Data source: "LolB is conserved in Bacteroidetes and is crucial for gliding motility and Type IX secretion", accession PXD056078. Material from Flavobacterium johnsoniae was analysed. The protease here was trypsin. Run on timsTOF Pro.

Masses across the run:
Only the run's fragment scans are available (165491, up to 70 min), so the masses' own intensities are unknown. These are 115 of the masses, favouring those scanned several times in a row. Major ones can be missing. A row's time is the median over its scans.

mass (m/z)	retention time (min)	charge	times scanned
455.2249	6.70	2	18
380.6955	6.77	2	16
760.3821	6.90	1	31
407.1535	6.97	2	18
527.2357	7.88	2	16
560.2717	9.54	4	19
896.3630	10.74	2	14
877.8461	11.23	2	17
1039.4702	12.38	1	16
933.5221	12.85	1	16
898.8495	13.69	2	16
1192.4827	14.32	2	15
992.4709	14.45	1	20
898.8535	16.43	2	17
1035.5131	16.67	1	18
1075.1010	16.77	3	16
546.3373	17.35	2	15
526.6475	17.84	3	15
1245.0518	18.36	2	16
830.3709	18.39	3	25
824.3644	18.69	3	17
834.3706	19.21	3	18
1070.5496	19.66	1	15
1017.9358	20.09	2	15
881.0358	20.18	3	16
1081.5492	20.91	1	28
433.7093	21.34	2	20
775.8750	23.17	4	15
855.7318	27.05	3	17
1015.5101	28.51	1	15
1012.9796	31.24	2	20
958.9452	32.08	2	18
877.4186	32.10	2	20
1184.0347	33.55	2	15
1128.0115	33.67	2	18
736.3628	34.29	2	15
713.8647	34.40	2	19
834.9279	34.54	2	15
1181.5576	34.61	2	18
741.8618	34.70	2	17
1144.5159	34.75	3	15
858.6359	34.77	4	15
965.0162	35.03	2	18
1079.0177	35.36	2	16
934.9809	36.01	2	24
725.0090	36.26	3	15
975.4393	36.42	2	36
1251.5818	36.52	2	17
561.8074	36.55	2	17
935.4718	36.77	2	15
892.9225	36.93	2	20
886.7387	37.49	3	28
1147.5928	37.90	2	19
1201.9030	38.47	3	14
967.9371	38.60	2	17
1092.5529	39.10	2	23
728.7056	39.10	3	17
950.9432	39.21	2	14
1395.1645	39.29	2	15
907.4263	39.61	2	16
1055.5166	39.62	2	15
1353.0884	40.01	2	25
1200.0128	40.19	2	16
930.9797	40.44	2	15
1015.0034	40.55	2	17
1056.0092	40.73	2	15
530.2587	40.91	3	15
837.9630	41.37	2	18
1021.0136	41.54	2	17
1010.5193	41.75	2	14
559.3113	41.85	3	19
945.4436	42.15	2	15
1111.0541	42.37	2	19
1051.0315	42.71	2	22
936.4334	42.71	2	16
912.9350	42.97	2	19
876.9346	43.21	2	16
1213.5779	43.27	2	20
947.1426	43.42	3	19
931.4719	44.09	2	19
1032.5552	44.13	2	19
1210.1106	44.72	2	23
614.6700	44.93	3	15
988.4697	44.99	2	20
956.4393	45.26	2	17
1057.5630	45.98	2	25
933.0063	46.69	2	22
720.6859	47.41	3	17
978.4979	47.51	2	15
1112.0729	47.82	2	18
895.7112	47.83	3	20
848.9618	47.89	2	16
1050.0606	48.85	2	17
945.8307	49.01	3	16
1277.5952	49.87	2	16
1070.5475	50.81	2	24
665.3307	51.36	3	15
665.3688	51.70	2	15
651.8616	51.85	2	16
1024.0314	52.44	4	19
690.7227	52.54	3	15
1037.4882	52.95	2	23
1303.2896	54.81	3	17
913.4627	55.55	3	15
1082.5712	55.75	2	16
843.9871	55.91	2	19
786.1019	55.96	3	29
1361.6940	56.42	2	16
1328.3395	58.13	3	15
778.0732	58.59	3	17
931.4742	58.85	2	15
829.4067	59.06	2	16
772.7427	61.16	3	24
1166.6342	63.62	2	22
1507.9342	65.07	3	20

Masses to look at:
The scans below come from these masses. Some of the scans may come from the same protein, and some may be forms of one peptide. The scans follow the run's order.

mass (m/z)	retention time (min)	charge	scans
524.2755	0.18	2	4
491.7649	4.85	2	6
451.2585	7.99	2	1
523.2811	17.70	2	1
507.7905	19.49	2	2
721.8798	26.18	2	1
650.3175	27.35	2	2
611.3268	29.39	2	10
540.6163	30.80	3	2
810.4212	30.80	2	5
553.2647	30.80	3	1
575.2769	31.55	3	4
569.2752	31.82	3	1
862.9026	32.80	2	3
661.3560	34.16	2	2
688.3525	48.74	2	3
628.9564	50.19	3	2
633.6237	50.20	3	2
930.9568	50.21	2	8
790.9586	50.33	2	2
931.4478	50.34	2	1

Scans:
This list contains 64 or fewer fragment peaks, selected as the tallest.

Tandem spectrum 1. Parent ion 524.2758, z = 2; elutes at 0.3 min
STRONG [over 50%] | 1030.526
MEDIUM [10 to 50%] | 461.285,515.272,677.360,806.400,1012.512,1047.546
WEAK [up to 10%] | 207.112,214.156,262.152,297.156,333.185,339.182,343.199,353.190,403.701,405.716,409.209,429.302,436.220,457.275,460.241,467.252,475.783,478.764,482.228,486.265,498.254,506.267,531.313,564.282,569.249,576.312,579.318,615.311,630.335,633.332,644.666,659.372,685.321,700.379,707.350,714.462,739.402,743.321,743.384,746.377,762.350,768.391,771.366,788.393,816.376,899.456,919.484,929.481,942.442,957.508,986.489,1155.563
Top candidate: QIETDKASR
Match confidence: confident, 99%
Could also be: -
Fragment matches:
a2	214.156
y2	262.152
y3	333.185
y6++	339.182
a3	343.199
y7++	403.701
y8++	460.241
y4	461.285
parent-H2O++	515.272
b5-H2O	569.249
y5	576.312
y6	677.360
b7-H2O	768.391
y7-H2O	788.393
y7	806.400
y8	919.484
parent	1047.546

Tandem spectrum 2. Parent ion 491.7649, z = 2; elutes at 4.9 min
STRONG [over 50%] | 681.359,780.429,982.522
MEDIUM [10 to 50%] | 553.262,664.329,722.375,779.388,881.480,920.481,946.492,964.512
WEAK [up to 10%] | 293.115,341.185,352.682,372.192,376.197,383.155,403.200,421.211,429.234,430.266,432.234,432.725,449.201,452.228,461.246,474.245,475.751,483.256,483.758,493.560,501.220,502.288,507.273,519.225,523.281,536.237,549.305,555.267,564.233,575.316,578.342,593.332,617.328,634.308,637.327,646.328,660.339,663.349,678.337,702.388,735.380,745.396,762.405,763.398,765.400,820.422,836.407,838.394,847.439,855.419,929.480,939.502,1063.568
Top candidate: TTVKYENK
Match confidence: confident, 99%
Could also be: -
Fragment matches:
int YE	293.115
y5++	341.185
b6-H2O++	352.682
y3-H2O	372.192
int KYE-H2O	403.200
int KYE	421.211
b4	430.266
y7-H2O++	432.234
y7-NH3++	432.725
parent-NH3++	483.256
y4-NH3	536.237
y4	553.262
b5-H2O	575.316
b5	593.332
y5-H2O	663.349
y5-NH3	664.329
y5	681.359
b6	722.375
y6-H2O	762.405
y6-NH3	763.398
y6	780.429
b7	836.407
y7	881.480
parent	982.522

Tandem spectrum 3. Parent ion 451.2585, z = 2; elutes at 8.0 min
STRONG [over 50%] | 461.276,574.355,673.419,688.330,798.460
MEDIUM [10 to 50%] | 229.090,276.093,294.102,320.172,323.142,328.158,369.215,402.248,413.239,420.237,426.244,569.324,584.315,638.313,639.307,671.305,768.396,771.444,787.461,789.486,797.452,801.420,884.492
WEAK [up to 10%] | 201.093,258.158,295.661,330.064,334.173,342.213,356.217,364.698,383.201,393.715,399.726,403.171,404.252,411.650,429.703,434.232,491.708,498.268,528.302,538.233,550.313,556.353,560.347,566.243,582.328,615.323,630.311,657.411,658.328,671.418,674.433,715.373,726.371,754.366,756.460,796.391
Top candidate: NNVLGEKK
Match confidence: confident, 99%
Could also be: -
Fragment matches:
b2	229.090
b3	328.158
y3	404.252
y4	461.276
b5	498.268
y5-H2O	556.353
y5	574.355
y6	673.419
y7	787.461

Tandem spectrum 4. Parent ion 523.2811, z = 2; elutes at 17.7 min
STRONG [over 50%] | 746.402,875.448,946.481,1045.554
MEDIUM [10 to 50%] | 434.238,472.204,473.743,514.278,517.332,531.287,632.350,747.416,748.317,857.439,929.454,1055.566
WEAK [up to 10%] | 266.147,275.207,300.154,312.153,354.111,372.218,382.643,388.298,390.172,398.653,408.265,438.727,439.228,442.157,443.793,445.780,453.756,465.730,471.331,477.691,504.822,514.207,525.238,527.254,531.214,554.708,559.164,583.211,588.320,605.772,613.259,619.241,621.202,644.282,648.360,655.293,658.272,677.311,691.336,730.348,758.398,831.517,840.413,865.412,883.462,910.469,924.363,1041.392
Top candidate: VAENDELKK
Match confidence: confident, 99%
Could also be: -
Fragment matches:
y2	275.207
b3	300.154
int NDEL	472.204
y8++	473.743
parent-H2O++	514.278
y4	517.332
b6	658.272
y6	746.402
y7-H2O	857.439
y7	875.448
y8-NH3	929.454
y8	946.481
parent	1045.554

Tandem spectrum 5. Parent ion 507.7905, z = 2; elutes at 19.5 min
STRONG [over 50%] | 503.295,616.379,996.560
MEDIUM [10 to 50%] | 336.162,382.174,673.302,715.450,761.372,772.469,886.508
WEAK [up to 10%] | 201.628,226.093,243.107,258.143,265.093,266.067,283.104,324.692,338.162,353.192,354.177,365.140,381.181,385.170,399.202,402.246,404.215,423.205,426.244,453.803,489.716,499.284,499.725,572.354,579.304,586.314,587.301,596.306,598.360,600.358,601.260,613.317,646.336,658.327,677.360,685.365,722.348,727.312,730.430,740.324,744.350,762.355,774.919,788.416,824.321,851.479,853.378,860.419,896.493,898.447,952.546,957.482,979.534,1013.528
Top candidate: QNGVLTVQR
Match confidence: confident, 99%
Could also be: -
Fragment matches:
b2	243.107
b3-NH3	283.104
b4-NH3	382.174
b4	399.202
y3	402.246
parent-NH3++	499.284
y4	503.295
b6-NH3	596.306
y5-H2O	598.360
y5	616.379
y6	715.450
y7	772.469
y8	886.508

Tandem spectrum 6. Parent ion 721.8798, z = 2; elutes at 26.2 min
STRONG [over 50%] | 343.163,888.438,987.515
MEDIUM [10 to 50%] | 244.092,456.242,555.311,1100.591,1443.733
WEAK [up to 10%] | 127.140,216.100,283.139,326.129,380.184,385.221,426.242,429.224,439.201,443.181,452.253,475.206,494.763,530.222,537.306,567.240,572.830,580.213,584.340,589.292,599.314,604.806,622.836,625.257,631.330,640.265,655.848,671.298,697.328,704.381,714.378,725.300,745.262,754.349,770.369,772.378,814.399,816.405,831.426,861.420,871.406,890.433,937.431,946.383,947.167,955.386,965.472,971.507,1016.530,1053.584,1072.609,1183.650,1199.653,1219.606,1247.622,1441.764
Top candidate: NEVLVGQNEELAK
Match confidence: probable, 90%
Could also be: -
Fragment matches:
a2	216.100
b2	244.092
b3-NH3	326.129
b3	343.163
b4	456.242
b5-H2O	537.306
b5	555.311
y12-H2O++	655.848
y7-NH3	814.399
y7	831.426
y8-NH3	871.406
y8	888.438
b9-H2O	965.472
y9	987.515
y10	1100.591
y11	1199.653

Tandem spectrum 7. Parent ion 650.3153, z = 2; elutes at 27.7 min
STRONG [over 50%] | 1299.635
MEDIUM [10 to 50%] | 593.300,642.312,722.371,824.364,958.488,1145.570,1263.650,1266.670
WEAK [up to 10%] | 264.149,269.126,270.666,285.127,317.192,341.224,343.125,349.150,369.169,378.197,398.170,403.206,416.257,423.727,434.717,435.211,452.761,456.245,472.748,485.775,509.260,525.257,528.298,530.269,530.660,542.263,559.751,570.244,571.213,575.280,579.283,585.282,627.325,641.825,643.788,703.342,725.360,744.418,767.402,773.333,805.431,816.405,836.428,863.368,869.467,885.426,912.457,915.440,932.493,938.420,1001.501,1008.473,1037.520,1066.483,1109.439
Top candidate: GPNYFKPDFSK
Match confidence: probable, 90%
Could also be: -
Fragment matches:
b3	269.126
y5-H2O	575.280
y5	593.300
b9	1066.483
y9	1145.570
parent	1299.635

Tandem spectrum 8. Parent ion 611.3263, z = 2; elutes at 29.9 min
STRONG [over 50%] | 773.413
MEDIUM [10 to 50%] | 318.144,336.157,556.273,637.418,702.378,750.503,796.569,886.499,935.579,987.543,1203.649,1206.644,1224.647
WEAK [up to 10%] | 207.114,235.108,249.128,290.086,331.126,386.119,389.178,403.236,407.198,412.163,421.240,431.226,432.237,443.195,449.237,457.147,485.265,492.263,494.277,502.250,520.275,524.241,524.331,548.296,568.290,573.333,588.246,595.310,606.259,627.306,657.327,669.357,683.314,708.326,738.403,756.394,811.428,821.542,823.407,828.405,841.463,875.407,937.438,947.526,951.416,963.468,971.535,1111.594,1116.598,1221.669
Top candidate: SFTIAENQIAK
Match confidence: confident, 99%
Could also be: -
Fragment matches:
a2	207.114
b2	235.108
b3-H2O	318.144
b3	336.157
b4-H2O	431.226
b4	449.237
y9-H2O++	485.265
y9++	494.277
b5	520.275
y5	573.333
y6	702.378
y7-NH3	756.394
y7	773.413
y8	886.499
y9	987.543
y10-H2O	1116.598

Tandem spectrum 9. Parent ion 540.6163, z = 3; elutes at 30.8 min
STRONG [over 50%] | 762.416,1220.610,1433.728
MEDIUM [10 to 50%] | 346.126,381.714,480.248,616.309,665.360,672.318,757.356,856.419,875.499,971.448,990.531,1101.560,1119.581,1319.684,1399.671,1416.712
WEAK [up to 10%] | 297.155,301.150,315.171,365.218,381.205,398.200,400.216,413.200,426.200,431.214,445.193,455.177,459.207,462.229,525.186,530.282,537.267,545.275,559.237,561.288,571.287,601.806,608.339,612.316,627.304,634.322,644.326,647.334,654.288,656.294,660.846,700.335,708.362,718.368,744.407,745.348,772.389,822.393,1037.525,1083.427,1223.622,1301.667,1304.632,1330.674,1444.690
Top candidate: SVNVTEDLPGKDFAK
Match confidence: confident, 99%
Could also be: -
Fragment matches:
b3	301.150
int TED	346.126
y3	365.218
y7++	381.714
b4	400.216
int VTED	445.193
int TEDL	459.207
y4-H2O	462.229
y4	480.248
int PGKDF	545.275
y11-H2O++	601.806
y5	608.339
int PGKDFA	616.309
y6	665.360
y13-H2O++	708.362
y7-H2O	744.407
b7	745.348
y7	762.416
y8	875.499
y9	990.531
y10-H2O	1101.560
y10	1119.581
y11	1220.610
y12-H2O	1301.667
y12	1319.684
y13-NH3	1416.712
y13	1433.728

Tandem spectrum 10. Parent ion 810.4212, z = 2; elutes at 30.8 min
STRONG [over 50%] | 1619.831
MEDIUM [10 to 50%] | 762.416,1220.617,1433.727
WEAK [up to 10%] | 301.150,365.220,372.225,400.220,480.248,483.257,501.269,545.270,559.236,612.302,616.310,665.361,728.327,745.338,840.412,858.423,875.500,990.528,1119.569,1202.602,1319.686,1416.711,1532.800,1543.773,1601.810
Same neutral mass as scan 9, in a different charge state and at about the same time. Shared peaks include scan 9's y6, y7, y8, y9, y10, y11, y12 and y13.
Top candidate: SVNVTEDLPGKDFAK
Match confidence: confident, 99%
Could also be: -
Fragment matches:
b3	301.150
y3	365.220
a4	372.225
b4	400.220
y4	480.248
b5-H2O	483.257
b5	501.269
int PGKDF	545.270
b6-H2O	612.302
int PGKDFA	616.310
y6	665.361
b7	745.338
y7	762.416
b8-H2O	840.412
b8	858.423
y8	875.500
y9	990.528
y10	1119.569
y11-H2O	1202.602
y11	1220.617
y12	1319.686
y13-NH3	1416.711
y13	1433.727
y14	1532.800
parent	1619.831

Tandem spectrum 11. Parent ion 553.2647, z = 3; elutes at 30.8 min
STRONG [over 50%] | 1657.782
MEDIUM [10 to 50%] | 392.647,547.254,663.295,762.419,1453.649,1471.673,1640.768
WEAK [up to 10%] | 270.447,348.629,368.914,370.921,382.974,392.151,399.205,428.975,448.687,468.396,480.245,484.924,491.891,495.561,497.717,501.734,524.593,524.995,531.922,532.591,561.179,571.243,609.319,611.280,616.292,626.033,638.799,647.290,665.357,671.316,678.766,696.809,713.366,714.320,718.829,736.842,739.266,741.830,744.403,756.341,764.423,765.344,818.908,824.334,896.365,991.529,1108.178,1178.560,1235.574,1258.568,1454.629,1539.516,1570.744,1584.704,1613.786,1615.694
Relative to scan 10, the neutral mass is about 37.94 Da heavier. The peaks in common include that scan's y4, y6 and y7. Shifted by that mass: that scan's b8 to 896.365, y11 to 1258.568, y13 to 1471.673, y14 to 1570.744.
Top candidate: SVNVTEDLPGKDFAK with a potassium ion in place of a proton (+37.956 Da); the site is not settled
Match confidence: probable, 90%
Could also be: -
Fragment matches:
y4	480.245
parent-H2O+++	547.254
b12++	647.290
y6	665.357
y7-H2O	744.403
b14++	756.341
y7	762.419
b8	896.365
b11	1178.560
y11	1258.568
y13-H2O	1453.649
y13-NH3	1454.629
y13	1471.673
y14	1570.744
parent	1657.782

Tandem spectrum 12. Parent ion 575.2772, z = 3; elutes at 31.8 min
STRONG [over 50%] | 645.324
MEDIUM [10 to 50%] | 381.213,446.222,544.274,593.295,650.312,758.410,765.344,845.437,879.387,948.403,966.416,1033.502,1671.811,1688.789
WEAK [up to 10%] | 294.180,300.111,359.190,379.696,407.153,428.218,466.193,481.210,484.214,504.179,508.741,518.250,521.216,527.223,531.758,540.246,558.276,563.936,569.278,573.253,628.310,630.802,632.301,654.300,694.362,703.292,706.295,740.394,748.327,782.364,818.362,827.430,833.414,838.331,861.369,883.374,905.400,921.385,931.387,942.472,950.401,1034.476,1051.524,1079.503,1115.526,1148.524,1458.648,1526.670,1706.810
Top candidate: KTESFGDNSLTYSFK
Match confidence: confident, 99%
Could also be: -
Fragment matches:
y2	294.180
b3	359.190
y3	381.213
int SFGD	407.153
b4-H2O	428.218
b4	446.222
b10++	540.246
y4	544.274
parent-H2O+++	569.278
b5	593.295
y5-NH3	628.310
y11-H2O++	630.802
b6-H2O	632.301
y5	645.324
b6	650.312
y6-H2O	740.394
b7-NH3	748.327
y6	758.410
b7	765.344
y7-H2O	827.430
y7	845.437
b8-H2O	861.369
b8	879.387
y8-NH3	942.472
b9-H2O	948.403
b9	966.416
b10	1079.503

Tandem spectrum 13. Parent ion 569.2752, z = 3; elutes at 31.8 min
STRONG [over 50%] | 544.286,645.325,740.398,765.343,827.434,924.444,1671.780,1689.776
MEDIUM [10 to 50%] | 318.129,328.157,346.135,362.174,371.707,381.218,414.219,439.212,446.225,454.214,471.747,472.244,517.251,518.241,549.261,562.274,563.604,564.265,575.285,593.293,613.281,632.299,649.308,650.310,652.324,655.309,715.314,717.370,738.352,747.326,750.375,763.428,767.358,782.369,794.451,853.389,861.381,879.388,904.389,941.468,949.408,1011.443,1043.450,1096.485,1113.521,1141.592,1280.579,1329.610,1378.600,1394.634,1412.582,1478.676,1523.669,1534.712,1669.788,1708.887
Against scan 12, the neutral mass is about 18.01 Da lighter. The peaks in common include scan 12's b4, b5, b6, b7, b8, y3 and y5. Shifted by that mass: that scan's y7 to 827.434.
Top candidate: KTESFGDNS(-18.01)LTYSFK
Match confidence: possible, 55%
Could also be: KTESFGDNSLT(-18.01)YSFK, unlikely, 5%
The doubt is over which residue is modified.
Fragment matches (best match):
int TES	318.129
y3	381.218
y7++	414.219
b4	446.225
parent-NH3+++	563.604
b5-H2O	575.285
b5	593.293
b6-H2O	632.299
y5	645.325
b6	650.310
y6-H2O	740.398
b7-H2O	747.326
b7	765.343
y7	827.434
b8-H2O	861.381
b8	879.388
y8-NH3	924.444
y8	941.468
y10-NH3	1096.485
y10	1113.521
y12-H2O	1329.610
b13-H2O	1394.634

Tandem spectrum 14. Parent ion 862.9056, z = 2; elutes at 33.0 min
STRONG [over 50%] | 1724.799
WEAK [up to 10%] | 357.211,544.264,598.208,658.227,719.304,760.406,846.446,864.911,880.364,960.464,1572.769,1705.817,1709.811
Top candidate: KTESFGDN(+0.98)SLTYSFK
Match confidence: possible, 60%
Could also be: -
Fragment matches:
b8	880.364
y8	960.464
parent	1724.799

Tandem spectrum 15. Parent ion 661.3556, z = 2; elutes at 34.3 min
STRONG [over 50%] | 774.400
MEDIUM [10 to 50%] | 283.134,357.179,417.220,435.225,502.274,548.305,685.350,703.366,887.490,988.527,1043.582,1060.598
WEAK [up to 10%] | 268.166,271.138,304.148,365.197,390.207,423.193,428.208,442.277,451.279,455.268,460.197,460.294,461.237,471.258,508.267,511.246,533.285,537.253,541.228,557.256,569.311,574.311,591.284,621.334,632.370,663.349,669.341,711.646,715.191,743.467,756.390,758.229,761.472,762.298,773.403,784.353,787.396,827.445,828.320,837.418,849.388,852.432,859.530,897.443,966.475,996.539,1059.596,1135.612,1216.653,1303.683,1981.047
Top candidate: VSFTIAEN(+0.98)QIAK
Match confidence: possible, 60%
Could also be: VSFTIAENQ(+0.98)IAK, unlikely, 35%
The doubt is over which residue is modified.
Fragment matches (best match):
int N(+0.98)QI	357.179
b4-H2O	417.220
b4	435.225
b5	548.305
y5	574.311
y6-H2O	685.350
y6	703.366
y7-H2O	756.390
y7	774.400
y8	887.490
y9	988.527
y10	1135.612

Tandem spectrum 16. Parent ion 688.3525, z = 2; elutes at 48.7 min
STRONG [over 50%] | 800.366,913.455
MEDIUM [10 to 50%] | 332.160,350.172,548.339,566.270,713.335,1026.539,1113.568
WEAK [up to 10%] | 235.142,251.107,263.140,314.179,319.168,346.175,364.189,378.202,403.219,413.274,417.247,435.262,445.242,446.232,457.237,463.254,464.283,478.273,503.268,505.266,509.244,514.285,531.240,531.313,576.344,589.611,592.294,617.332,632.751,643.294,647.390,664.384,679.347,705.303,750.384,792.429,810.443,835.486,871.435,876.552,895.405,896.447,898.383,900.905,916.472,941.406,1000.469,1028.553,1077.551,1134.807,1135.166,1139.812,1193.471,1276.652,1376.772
Top candidate: YVITDFYKNGR
Match confidence: probable, 90%
Could also be: -
Fragment matches:
a2	235.142
b2	263.140
b5	592.294
parent-H2O++	679.347
y8	1000.469
y9	1113.568

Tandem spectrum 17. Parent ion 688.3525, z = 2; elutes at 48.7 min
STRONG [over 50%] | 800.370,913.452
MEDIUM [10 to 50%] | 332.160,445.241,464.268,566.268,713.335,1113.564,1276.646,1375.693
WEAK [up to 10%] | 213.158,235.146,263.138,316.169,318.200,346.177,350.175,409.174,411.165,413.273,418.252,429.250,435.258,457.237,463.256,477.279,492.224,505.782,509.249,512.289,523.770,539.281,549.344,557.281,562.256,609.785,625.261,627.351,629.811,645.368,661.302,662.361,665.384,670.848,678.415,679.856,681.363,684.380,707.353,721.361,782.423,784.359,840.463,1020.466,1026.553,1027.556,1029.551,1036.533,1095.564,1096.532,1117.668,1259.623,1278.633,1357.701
Top candidate: YVITDFYKNGR
Match confidence: likely, 75%
Could also be: -
Fragment matches:
a2	235.146
b2	263.138
y3	346.177
b4	477.279
y8-NH3++	492.224
y9++	557.281
b6-H2O	721.361
y9-H2O	1095.564
y9-NH3	1096.532
y9	1113.564
parent	1375.693

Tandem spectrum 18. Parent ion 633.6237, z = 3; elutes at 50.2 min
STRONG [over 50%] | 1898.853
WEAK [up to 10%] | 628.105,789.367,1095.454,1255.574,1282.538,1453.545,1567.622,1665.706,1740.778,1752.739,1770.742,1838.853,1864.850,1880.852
Top candidate: GTYFINVFDNDELVSK and a potassium ion in place of a proton (+37.956 Da), position not fixed by the fragments
Match confidence: possible, 40%
Could also be: -
Fragment matches:
y13++	789.367
b9	1095.454
b12	1453.545
b14	1665.706
y14	1740.778
b15	1752.739
parent	1898.853

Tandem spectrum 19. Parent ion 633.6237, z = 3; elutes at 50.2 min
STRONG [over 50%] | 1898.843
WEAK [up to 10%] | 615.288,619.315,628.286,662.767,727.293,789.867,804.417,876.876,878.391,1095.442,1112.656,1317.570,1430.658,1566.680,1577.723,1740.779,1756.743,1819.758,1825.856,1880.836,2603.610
Top candidate: GTYFINVFDNDELVSK, carrying a potassium ion in place of a proton (+37.956 Da) at an undetermined site
Match confidence: possible, 40%
Could also be: -
Fragment matches:
y7	804.417
b9	1095.442
y11	1317.570
y12	1430.658
b13	1566.680
y13	1577.723
y14	1740.779
parent	1898.843

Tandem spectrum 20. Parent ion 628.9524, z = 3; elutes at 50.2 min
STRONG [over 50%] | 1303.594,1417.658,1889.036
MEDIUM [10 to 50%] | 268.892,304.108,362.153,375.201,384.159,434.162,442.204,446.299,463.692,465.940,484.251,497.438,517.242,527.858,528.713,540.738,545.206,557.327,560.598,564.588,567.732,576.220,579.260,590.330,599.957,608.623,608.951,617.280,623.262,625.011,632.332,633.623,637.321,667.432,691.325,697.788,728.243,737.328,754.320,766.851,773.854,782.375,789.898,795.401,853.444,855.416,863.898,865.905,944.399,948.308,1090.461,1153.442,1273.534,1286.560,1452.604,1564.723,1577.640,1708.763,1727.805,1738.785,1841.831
Top candidate: GTYFINVFDNDELVSK with an aluminium ion in place of three protons (+23.958 Da) (unlocalised)
Match confidence: unlikely, 30%
Could also be: -
Fragment matches:
int FIN	375.201
y4	446.299
y8-NH3++	463.692
y5-H2O	557.327
y13-NH3++	773.854
y13++	782.375
b7	795.401
y14++	863.898
y9	1090.461
y11-NH3	1286.560
y11	1303.594
y14-H2O	1708.763
b15	1738.785

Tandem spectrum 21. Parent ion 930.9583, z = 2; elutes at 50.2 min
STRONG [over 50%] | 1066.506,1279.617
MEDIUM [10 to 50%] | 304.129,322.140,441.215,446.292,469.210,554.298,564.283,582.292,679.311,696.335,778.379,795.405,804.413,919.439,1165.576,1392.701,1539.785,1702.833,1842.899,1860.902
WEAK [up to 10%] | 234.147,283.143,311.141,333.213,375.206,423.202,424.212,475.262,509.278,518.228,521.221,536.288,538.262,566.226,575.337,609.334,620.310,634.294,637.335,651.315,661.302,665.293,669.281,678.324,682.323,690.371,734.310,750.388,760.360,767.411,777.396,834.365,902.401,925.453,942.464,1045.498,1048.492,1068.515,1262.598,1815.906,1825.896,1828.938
Top candidate: GTYFINVFDNDELVSK
Match confidence: confident, 99%
Could also be: -
Fragment matches:
y2	234.147
int YF-CO	283.143
b3-H2O	304.129
int YF	311.141
b3	322.140
y3	333.213
int FIN	375.206
a4	441.215
b4	469.210
a5	554.298
b5-H2O	564.283
y5	575.337
b5	582.292
b6-H2O	678.324
b6-NH3	679.311
y6	690.371
b6	696.335
a7	767.411
b7-H2O	777.396
b7-NH3	778.379
b7	795.405
y7	804.413
y8	919.439
b8-NH3	925.453
b8	942.464
y9-H2O	1048.492
y9	1066.506
y10	1165.576
y11-NH3	1262.598
y11	1279.617
y12	1392.701
y13	1539.785
y14	1702.833
parent	1860.902

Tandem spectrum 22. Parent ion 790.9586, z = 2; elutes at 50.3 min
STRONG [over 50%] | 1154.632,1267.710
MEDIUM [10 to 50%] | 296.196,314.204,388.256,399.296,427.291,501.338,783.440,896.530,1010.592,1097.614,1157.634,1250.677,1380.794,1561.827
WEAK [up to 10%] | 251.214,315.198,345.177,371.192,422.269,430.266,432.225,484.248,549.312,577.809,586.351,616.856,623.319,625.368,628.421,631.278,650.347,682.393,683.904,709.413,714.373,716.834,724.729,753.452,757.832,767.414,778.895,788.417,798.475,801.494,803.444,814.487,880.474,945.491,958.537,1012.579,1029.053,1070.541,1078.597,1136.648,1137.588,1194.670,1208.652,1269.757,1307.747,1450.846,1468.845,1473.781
Top candidate: unknown

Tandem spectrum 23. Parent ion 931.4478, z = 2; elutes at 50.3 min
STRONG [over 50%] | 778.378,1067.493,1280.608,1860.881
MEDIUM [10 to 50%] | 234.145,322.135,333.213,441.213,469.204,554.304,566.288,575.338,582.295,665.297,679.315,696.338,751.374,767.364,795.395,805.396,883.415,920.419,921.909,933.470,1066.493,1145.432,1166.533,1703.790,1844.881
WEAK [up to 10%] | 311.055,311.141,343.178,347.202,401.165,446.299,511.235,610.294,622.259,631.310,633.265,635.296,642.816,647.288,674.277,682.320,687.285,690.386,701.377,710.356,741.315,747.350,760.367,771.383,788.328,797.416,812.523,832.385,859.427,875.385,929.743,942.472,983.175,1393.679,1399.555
Against scan 21, this peptide measures about 0.98 Da heavier. Shared peaks include that scan's b4, b5, b6, b7, b8, y2, y3 and y5. Shifted by that mass: that scan's y7 to 805.396, y8 to 920.419, y9 to 1067.493, y11 to 1280.608, y12 to 1393.679.
Top candidate: GTYFINVFDN(+0.98)DELVSK
Match confidence: probable, 95%
Could also be: -
Fragment matches:
y2	234.145
int YF	311.141
b3	322.135
y3	333.213
a4	441.213
y4	446.299
b4	469.204
y5	575.338
b5	582.295
b6-NH3	679.315
b6	696.338
b7-NH3	778.378
b7	795.395
y7	805.396
y8	920.419
b8	942.472
y9	1067.493
y11	1280.608
y12	1393.679
b12-NH3	1399.555
y14	1703.790

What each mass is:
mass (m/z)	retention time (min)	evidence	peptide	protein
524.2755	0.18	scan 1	QIETDKASR	Chromosome partitioning protein ParA (A0A1M6XSP6)
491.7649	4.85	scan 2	TTVKYENK	Chromosome partitioning protein ParA (A0A1M6XSP6)
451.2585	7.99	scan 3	NNVLGEKK	Chromosome partitioning protein ParA (A0A1M6XSP6)
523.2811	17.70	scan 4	VAENDELKK	Chromosome partitioning protein ParA (A0A1M6XSP6)
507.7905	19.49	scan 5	QNGVLTVQR	Chromosome partitioning protein ParA (A0A1M6XSP6)
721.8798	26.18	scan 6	NEVLVGQNEELAK	Chromosome partitioning protein ParA (A0A1M6XSP6)
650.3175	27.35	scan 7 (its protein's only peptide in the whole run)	GPNYFKPDFSK	Phosphoribosyl-ATP pyrophosphohydrolase (A0A1M5J009) (rests on one peptide)
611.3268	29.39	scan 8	SFTIAENQIAK	Chromosome partitioning protein ParA (A0A1M6XSP6)
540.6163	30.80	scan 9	SVNVTEDLPGKDFAK	Chromosome partitioning protein ParA (A0A1M6XSP6)
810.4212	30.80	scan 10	SVNVTEDLPGKDFAK	Chromosome partitioning protein ParA (A0A1M6XSP6)
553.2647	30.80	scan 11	SVNVTEDLPGKDFAK + a potassium ion in place of a proton (+37.956 Da) (site open)	Chromosome partitioning protein ParA (A0A1M6XSP6)
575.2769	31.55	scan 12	KTESFGDNSLTYSFK	Chromosome partitioning protein ParA (A0A1M6XSP6)
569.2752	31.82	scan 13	KTESFGDNS(-18.01)LTYSFK (uncertain)	Chromosome partitioning protein ParA (A0A1M6XSP6), if the peptide is right
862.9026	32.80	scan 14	KTESFGDN(+0.98)SLTYSFK (uncertain)	Chromosome partitioning protein ParA (A0A1M6XSP6), if the peptide is right
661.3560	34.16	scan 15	VSFTIAEN(+0.98)QIAK (site uncertain)	Chromosome partitioning protein ParA (A0A1M6XSP6)
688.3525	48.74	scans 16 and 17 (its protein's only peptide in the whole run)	YVITDFYKNGR	Antitoxin component YwqK of the YwqJK toxin-antitoxin module (A5FJZ3) (rests on one peptide)
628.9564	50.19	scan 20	GTYFINVFDNDELVSK with an aluminium ion in place of three protons (+23.958 Da) (unlocalised) (only a guess)	Chromosome partitioning protein ParA (A0A1M6XSP6), if the peptide is right
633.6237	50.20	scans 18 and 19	GTYFINVFDNDELVSK plus a potassium ion in place of a proton (+37.956 Da), site not determined (only a guess)	Chromosome partitioning protein ParA (A0A1M6XSP6), if the peptide is right
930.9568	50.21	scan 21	GTYFINVFDNDELVSK	Chromosome partitioning protein ParA (A0A1M6XSP6)
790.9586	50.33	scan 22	unknown	-
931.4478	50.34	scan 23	GTYFINVFDN(+0.98)DELVSK	Chromosome partitioning protein ParA (A0A1M6XSP6)

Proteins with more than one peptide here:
- Scans 1, 2, 3, 4, 5, 6, 8, 9, 10, 11, 12, 15, 21 and 23: 11 peptides of Chromosome partitioning protein ParA (SAMN05444388_10241, A0A1M6XSP6). These scans cover residues 118-135, 149-161, 187-195, 201-212 and 227-287 of its 293 residues. Scans 13, 14, 18, 19 and 20 may belong here too.